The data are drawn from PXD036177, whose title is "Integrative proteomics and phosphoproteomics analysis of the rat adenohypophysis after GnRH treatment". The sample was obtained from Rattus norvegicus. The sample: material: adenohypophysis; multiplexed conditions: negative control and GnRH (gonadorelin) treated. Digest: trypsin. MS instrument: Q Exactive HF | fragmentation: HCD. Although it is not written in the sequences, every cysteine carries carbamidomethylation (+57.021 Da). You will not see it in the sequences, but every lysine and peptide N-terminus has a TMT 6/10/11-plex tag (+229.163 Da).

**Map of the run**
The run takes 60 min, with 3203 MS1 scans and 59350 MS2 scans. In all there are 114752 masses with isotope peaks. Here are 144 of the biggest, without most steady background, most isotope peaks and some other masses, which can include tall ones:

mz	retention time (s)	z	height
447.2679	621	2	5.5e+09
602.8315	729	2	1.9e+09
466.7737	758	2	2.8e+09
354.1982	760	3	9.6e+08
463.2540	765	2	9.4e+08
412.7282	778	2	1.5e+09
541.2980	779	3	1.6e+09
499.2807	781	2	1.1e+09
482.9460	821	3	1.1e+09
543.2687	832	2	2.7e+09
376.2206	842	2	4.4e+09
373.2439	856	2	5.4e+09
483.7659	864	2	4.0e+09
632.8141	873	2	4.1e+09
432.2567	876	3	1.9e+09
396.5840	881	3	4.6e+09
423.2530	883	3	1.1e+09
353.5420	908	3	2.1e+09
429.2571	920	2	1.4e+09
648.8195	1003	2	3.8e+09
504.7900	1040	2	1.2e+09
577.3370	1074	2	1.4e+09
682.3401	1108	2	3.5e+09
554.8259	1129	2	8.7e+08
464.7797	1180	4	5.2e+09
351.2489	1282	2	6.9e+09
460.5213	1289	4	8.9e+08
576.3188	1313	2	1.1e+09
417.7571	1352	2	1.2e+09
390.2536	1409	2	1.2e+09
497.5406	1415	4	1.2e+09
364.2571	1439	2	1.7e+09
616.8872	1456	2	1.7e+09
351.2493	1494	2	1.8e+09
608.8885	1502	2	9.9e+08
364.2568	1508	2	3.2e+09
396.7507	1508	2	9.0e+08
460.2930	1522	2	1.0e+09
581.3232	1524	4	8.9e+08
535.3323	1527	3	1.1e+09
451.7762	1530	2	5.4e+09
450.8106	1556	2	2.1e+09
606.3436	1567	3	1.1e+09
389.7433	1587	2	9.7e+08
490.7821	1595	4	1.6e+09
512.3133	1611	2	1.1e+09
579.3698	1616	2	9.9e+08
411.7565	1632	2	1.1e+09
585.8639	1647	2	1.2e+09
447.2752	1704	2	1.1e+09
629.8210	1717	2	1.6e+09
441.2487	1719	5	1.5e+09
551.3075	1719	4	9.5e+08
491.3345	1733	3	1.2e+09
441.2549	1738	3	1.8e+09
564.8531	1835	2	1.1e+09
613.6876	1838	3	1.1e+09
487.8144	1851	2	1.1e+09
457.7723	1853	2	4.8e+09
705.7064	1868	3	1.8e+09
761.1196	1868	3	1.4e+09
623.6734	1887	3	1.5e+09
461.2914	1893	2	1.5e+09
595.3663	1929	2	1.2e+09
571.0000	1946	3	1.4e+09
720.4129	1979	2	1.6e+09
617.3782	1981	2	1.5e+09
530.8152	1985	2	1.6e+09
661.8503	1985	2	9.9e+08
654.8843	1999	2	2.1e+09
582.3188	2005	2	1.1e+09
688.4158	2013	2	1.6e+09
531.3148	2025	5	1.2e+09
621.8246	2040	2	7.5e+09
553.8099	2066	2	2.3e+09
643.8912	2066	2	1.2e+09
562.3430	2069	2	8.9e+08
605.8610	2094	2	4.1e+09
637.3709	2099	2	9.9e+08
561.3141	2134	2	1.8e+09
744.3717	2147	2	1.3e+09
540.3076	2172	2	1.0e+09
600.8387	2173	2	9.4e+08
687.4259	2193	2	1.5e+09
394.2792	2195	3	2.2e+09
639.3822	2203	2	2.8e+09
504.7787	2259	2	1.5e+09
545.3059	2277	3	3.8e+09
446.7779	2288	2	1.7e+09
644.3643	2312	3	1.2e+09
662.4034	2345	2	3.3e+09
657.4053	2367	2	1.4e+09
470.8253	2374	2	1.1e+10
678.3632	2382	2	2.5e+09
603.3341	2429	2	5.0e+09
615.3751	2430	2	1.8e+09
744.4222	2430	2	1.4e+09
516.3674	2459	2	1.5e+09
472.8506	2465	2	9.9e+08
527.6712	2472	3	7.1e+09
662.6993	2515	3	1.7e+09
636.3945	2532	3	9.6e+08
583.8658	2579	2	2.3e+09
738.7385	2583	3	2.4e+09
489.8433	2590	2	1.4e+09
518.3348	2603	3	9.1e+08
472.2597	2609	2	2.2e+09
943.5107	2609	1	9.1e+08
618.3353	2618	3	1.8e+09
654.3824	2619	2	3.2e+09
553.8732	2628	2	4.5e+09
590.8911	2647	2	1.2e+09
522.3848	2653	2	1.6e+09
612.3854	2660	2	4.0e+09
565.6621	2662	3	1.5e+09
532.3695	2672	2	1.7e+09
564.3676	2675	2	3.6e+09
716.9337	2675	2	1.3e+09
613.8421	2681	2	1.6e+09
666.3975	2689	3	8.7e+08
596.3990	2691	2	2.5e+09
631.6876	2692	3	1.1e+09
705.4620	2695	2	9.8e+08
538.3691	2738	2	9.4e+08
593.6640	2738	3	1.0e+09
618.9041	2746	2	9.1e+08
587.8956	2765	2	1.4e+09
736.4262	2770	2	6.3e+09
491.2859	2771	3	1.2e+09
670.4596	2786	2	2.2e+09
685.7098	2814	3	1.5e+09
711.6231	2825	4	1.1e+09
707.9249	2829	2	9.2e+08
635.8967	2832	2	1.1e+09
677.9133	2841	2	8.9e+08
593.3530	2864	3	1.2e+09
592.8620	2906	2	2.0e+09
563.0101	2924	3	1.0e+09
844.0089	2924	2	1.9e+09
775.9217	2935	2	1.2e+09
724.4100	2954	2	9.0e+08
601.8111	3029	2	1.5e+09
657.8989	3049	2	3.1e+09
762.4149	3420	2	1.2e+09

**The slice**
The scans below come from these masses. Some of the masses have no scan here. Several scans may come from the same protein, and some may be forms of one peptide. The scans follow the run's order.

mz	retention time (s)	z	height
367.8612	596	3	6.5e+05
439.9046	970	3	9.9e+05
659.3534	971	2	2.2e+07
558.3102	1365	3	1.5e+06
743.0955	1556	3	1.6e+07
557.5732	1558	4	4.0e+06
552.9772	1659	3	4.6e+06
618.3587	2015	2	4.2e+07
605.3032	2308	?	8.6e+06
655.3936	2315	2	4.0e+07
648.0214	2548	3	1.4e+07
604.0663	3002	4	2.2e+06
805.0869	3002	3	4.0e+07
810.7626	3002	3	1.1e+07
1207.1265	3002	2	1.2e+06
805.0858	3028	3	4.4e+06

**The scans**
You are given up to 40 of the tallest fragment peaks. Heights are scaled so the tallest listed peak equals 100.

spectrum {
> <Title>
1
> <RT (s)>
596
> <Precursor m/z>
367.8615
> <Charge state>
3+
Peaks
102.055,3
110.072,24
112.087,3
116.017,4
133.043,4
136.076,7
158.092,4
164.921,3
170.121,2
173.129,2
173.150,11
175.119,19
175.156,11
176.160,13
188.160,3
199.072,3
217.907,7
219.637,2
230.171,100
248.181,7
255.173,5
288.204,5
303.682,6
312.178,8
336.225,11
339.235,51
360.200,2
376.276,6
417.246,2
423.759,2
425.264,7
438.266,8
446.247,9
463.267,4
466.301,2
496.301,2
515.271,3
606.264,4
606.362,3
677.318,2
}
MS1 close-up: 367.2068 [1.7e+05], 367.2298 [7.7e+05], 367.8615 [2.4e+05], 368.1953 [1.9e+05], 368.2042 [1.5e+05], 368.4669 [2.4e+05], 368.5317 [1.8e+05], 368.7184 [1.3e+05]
Candidate peptides:
#1 TDCALHR 99%
Protein: Amyloid beta precursor protein binding family B member 2 (Apbb2, A0A8I6A9I8)
What each peak is: 110.072: immonium H; 112.087: immonium R-17; 133.043: immonium C(cam); 158.092: y1-17; 175.119: y1; 230.171: tag ion; 312.178: y2; 425.264: y3; 446.247: b2; 496.301: y4; 677.318: b4

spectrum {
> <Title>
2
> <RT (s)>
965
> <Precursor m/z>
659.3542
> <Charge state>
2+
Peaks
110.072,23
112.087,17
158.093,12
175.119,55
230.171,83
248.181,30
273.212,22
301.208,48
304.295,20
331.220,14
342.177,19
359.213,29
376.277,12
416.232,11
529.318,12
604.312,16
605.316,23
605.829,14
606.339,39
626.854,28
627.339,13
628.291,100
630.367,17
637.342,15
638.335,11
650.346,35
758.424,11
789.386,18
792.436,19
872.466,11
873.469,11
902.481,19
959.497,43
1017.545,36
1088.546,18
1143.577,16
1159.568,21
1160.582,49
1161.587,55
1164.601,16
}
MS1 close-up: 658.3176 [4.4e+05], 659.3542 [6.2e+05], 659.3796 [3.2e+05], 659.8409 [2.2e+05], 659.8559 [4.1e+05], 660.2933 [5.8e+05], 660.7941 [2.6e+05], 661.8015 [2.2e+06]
Candidate peptides:
#1 EGLTGAGSGPSR 99%
Protein: DnaJ heat shock protein family (Hsp40) member B2 (Dnajb2, A0A8I6A3U5)
What each peak is: 112.087: immonium R-17; 158.093: y1-17; 175.119: y1; 230.171: tag ion; 331.220: a1; 342.177: y3-17; 359.213: b1; 416.232: b2; 529.318: b3; 630.367: b4; 650.346: p-18^2; 758.424: b6; 789.386: y9; 902.481: b8; 959.497: b9; 1143.577: b11

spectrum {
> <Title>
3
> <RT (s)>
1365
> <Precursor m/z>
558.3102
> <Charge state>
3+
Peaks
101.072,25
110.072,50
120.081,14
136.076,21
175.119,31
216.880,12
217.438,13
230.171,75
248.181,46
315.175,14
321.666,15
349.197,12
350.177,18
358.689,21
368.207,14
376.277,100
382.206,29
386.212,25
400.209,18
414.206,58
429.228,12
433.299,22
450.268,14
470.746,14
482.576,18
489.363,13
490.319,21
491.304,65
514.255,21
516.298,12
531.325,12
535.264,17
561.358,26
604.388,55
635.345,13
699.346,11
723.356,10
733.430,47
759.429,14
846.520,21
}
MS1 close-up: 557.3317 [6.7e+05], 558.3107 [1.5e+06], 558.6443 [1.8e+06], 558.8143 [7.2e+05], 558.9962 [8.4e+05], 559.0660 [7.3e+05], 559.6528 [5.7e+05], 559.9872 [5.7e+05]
Candidate peptides:
#1 M(+15.99)HQGQLEIDK 99%
Protein: Phosphatidate cytidylyltransferase, mitochondrial (Tamm41, D3ZKT0)
What each peak is: 101.072: immonium Q; 110.072: immonium H; 230.171: tag ion; 321.666: b3^2; 350.177: b4^2; 376.277: y1; 414.206: b5^2; 450.268: b2-64; 470.746: b6^2; 491.304: y2; 516.298: y7^2; 535.264: b7^2; 604.388: y3; 635.345: b4-64; 699.346: b4; 733.430: y4; 846.520: y5

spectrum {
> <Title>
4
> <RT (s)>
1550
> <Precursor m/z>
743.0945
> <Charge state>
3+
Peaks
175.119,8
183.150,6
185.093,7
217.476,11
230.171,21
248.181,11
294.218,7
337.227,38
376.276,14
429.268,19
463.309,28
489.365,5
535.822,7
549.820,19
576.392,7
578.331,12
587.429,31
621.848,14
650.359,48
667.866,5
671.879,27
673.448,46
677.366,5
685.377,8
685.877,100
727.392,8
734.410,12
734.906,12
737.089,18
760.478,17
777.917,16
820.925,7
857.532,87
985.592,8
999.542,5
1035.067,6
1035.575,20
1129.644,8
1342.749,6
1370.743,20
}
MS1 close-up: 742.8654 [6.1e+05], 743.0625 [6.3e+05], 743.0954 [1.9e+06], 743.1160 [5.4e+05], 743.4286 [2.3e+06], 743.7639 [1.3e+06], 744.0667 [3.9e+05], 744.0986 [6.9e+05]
Candidate peptides:
#1 KPGNNEGSGAPSPLSK 99%
Protein: Clathrin coat assembly protein AP180 (Snap91, Q05140)
What each peak is: 185.093: int PS; 230.171: tag ion; 294.218: b1^2; 337.227: y4^2; 376.276: y1; 429.268: y6^2; 463.309: y2; 549.820: b6^2; 576.392: y3; 578.331: b7^2; 587.429: b1; 621.848: b8^2; 650.359: b9^2; 673.448: y4; 677.366: b10-17^2; 685.877: b10^2; 734.410: b11^2; 734.906: b11^2 13C; 737.089: p-18^3; 760.478: y5; 777.917: b12^2; 820.925: y15^2; 857.532: y6; 985.592: y8; 1129.644: y10; 1342.749: a10; 1370.743: b10

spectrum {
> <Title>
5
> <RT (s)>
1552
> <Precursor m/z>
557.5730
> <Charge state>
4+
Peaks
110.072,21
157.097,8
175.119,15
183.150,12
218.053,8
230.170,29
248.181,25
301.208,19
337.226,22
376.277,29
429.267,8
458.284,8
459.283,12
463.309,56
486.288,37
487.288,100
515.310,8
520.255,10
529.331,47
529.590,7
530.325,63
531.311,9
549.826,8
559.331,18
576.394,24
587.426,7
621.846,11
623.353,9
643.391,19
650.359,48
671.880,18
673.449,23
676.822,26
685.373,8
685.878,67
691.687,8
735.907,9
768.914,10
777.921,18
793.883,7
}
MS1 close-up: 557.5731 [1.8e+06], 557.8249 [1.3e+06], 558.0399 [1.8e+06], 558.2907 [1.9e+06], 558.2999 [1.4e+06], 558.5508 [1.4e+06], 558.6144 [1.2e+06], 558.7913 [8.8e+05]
The same neutral mass as scan 4, at another charge and at about the same time. The peaks in common include scan 4's b10^2, b12^2, y1, y2, y3, y4, y4^2 and y6^2.
Candidate peptides:
#1 KPGNNEGSGAPSPLSK 99%
Protein: Clathrin coat assembly protein AP180 (Snap91, Q05140)
What each peak is: 230.170: tag ion; 337.226: y4^2; 376.277: y1; 429.267: y6^2; 463.309: y2; 549.826: b6^2; 576.394: y3; 587.426: b1; 621.846: b8^2; 650.359: b9^2; 673.449: y4; 685.878: b10^2; 768.914: b12-18^2; 777.921: b12^2

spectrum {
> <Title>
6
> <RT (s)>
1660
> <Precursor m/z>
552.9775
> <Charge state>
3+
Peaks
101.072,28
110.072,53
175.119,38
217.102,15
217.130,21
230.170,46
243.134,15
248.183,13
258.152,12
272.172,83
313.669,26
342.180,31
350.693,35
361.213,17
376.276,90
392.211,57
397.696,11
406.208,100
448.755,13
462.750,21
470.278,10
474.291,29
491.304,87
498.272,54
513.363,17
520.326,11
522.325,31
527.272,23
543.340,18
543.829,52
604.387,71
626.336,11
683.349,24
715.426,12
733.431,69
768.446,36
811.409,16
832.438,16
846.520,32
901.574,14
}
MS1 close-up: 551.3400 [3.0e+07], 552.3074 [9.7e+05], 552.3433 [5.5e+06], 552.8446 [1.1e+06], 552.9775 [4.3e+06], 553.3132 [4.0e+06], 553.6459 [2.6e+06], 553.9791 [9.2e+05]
Compared with scan 3, the neutral mass is about 16.00 Da lighter. Shared peaks include scan 3's y1, y2, y3, y4 and y5. Shifted by that mass, divided by the ion's charge: that scan's b3^2 to 313.669, b4 to 683.349, b4^2 to 342.180, b5^2 to 406.208, b6^2 to 462.750.
Candidate peptides:
#1 MHQGQLEIDK 99%
Protein: Phosphatidate cytidylyltransferase, mitochondrial (Tamm41, D3ZKT0)
What each peak is: 101.072: immonium Q; 110.072: immonium H; 230.170: tag ion; 243.134: int LE; 313.669: b3^2; 342.180: b4^2; 361.213: b1; 376.276: y1; 397.696: b5-17^2; 406.208: b5^2; 462.750: b6^2; 470.278: a2; 491.304: y2; 498.272: b2; 527.272: b7^2; 604.387: y3; 683.349: b4; 715.426: y4-18; 733.431: y4; 811.409: b5; 846.520: y5

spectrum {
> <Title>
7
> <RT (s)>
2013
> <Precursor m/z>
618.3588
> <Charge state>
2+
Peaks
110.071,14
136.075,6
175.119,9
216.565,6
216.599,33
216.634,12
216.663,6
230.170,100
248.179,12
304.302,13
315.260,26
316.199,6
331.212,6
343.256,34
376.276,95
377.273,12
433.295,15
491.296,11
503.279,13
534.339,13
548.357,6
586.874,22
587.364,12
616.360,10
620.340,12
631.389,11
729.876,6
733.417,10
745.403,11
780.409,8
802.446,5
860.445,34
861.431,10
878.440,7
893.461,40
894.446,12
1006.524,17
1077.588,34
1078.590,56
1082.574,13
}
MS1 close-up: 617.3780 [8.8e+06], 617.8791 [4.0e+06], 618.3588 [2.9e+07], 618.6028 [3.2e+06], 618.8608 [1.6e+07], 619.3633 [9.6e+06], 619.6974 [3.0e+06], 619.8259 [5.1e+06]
Candidate peptides:
#1 MAALEDK 90%
Protein: PTPRF interacting protein alpha 1 (Ppfia1, A0A0G2K3L9)
What each peak is: 376.276: y1; 491.296: y2; 503.279: b3; 616.360: b4; 620.340: y3; 733.417: y4; 745.403: b5

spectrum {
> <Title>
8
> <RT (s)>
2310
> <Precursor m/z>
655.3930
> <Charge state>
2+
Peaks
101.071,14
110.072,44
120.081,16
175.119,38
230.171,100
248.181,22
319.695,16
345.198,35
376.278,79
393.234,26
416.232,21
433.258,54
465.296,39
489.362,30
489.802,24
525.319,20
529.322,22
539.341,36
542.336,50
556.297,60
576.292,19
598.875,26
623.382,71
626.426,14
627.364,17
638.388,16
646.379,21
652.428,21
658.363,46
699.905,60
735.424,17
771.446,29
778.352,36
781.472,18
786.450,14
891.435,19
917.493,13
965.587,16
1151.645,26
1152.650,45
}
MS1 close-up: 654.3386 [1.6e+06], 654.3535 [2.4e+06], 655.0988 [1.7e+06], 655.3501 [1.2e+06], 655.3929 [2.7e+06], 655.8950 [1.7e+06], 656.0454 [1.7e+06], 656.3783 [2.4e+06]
Candidate peptides:
#1 DALEIYK 99%
Protein: Clathrin coat assembly protein AP180 (Snap91, Q05140)
What each peak is: 230.171: tag ion; 345.198: b1; 376.278: y1; 416.232: b2; 529.322: b3; 539.341: y2; 646.379: p-18^2; 652.428: y3; 658.363: b4; 771.446: b5; 781.472: y4; 965.587: y6

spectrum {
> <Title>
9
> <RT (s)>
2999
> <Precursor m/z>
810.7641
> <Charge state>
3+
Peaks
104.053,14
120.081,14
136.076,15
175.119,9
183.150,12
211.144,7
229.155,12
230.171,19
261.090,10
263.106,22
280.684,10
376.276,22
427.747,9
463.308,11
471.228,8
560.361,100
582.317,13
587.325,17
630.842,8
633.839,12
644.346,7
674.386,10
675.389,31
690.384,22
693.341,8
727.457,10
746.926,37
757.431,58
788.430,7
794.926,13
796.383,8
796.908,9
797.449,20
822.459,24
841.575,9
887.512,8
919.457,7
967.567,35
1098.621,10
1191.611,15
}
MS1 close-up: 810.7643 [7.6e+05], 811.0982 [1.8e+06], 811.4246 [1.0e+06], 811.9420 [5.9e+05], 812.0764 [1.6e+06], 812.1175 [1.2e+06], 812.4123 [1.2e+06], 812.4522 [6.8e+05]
Candidate peptides:
#1 ELN(+0.98)GLPIM(+15.99)ESNYFDPSK at M+1 50%
Protein: NADH dehydrogenase [ubiquinone] 1 beta subcomplex subunit 11, mitochondrial (Ndufb11, A6JZT7), if the peptide is right
What each peak is: 104.053: immonium M; 120.081: immonium F; 136.076: immonium Y; 183.150: int LP-28; 211.144: int LP; 230.171: tag ion; 280.684: y3^2; 376.276: y1; 463.308: y2; 560.361: y3; 587.325: b3; 644.346: b4; 675.389: y4; 757.431: b5; 822.459: y5; 967.567: b7

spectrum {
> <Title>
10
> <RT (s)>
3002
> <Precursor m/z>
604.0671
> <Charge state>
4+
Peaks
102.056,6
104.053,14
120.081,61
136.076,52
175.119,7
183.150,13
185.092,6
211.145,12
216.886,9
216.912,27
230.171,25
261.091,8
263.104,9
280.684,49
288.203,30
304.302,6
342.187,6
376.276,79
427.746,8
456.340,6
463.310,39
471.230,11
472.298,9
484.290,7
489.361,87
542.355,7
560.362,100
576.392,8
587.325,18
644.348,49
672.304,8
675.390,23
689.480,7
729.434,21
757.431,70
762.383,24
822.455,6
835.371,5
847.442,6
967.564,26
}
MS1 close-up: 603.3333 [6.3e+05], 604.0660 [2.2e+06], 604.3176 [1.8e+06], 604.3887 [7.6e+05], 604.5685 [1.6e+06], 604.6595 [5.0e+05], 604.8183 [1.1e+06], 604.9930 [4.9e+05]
Candidate peptides:
#1 ELN(+0.98)GLPIMESNYFDPSK 99%
Protein: NADH dehydrogenase [ubiquinone] 1 beta subcomplex subunit 11, mitochondrial (Ndufb11, A6JZT7)
What each peak is: 102.056: immonium E; 104.053: immonium M; 120.081: immonium F; 136.076: immonium Y; 183.150: int LP-28; 185.092: int PS; 211.145: int LP; 230.171: tag ion; 261.091: int ME; 263.104: int FD; 280.684: y3^2; 342.187: int PIM; 376.276: y1; 463.310: y2; 471.230: int PIME; 472.298: b2; 542.355: y3-18; 560.362: y3; 587.325: b3; 644.348: b4; 672.304: int PIMESN; 675.390: y4; 729.434: a5; 757.431: b5; 822.455: y5; 967.564: b7

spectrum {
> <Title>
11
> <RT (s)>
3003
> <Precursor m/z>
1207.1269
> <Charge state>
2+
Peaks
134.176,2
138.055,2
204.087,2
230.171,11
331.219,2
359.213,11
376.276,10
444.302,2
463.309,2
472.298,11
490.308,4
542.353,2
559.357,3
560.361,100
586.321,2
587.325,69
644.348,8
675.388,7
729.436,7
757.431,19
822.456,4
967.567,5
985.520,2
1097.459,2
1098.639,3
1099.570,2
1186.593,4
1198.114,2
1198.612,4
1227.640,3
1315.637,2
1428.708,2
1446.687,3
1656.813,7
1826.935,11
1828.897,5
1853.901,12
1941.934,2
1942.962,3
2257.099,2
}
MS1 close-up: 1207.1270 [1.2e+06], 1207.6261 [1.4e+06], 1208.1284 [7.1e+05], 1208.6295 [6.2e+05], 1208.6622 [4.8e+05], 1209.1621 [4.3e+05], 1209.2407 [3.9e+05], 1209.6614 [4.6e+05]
The same neutral mass as scan 10, in a different charge state and at about the same time. Recurring here: that scan's b4, b5, b7, y1, y2, y3, y4 and y5.
Candidate peptides:
#1 ELN(+0.98)GLPIMESNYFDPSK 99%
Protein: NADH dehydrogenase [ubiquinone] 1 beta subcomplex subunit 11, mitochondrial (Ndufb11, A6JZT7)
What each peak is: 230.171: tag ion; 331.219: a1; 359.213: b1; 376.276: y1; 444.302: a2; 463.309: y2; 472.298: b2; 542.353: y3-18; 560.361: y3; 587.325: b3; 644.348: b4; 675.388: y4; 729.436: a5; 757.431: b5; 822.456: y5; 967.567: b7; 985.520: y6; 1099.570: y7; 1186.593: y8; 1198.114: p-18^2; 1198.612: p-17^2; 1227.640: b9; 1315.637: y9; 1446.687: y10; 1656.813: y12; 1826.935: y14; 1853.901: b14; 1941.934: y15

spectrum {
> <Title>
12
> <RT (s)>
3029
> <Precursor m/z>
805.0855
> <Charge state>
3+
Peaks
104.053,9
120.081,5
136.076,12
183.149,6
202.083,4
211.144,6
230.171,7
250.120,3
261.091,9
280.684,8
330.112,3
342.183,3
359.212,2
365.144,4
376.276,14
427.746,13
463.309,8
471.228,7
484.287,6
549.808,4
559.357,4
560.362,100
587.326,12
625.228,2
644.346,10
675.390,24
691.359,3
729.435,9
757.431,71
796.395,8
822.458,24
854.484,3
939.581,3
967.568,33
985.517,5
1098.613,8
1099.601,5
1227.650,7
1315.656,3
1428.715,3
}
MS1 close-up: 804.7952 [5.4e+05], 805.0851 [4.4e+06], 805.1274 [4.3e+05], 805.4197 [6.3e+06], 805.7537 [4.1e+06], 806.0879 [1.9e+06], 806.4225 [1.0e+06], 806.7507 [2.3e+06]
The same neutral mass as scan 11, at another charge and at about the same time. Shared peaks include scan 11's b7, b9, y1, y2, y3, y4, y5 and y6.
Candidate peptides:
#1 ELN(+0.98)GLPIMESNYFDPSK 98%
Protein: NADH dehydrogenase [ubiquinone] 1 beta subcomplex subunit 11, mitochondrial (Ndufb11, A6JZT7)
What each peak is: 104.053: immonium M; 120.081: immonium F; 136.076: immonium Y; 183.149: int LP-28; 202.083: int SN; 211.144: int LP; 230.171: tag ion; 261.091: int ME; 280.684: y3^2; 342.183: int PIM; 359.212: b1; 365.144: int SNY; 376.276: y1; 463.309: y2; 471.228: int PIME; 560.362: y3; 587.326: b3; 644.346: b4; 675.390: y4; 729.435: a5; 757.431: b5; 822.458: y5; 854.484: b6; 967.568: b7; 985.517: y6; 1098.613: b8; 1227.650: b9; 1428.715: b11

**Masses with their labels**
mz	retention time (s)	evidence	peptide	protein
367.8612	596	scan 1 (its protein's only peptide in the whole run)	TDCALHR	Apbb2 (rests on one peptide)
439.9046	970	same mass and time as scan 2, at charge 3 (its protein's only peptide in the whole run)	EGLTGAGSGPSR	Dnajb2 (rests on one peptide)
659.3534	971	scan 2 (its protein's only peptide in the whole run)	EGLTGAGSGPSR	Dnajb2 (rests on one peptide)
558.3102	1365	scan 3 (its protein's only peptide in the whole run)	M(+15.99)HQGQLEIDK	Tamm41 (rests on one peptide)
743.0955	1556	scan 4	KPGNNEGSGAPSPLSK	Snap91
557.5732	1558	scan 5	KPGNNEGSGAPSPLSK	Snap91
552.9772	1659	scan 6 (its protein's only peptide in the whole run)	MHQGQLEIDK	Tamm41 (rests on one peptide)
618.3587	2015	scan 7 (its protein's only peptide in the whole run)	MAALEDK	Ppfia1 (rests on one peptide)
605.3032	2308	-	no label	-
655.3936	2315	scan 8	DALEIYK	Snap91
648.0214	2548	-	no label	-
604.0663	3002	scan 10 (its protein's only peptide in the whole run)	ELN(+0.98)GLPIMESNYFDPSK	Ndufb11 (rests on one peptide)
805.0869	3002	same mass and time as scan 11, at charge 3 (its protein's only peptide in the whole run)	ELN(+0.98)GLPIMESNYFDPSK	Ndufb11 (rests on one peptide)
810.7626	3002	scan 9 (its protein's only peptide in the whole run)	ELN(+0.98)GLPIM(+15.99)ESNYFDPSK at M+1 (only a guess)	Ndufb11, if the peptide is right (rests on one peptide)
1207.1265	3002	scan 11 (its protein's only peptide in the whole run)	ELN(+0.98)GLPIMESNYFDPSK	Ndufb11 (rests on one peptide)
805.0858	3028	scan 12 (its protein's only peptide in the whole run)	ELN(+0.98)GLPIMESNYFDPSK	Ndufb11 (rests on one peptide)

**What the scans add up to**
- Scans 4, 5 and 8: 2 peptides of Clathrin coat assembly protein AP180 (Snap91, Q05140). These scans cover residues 232-238 and 289-304 of its 915 residues.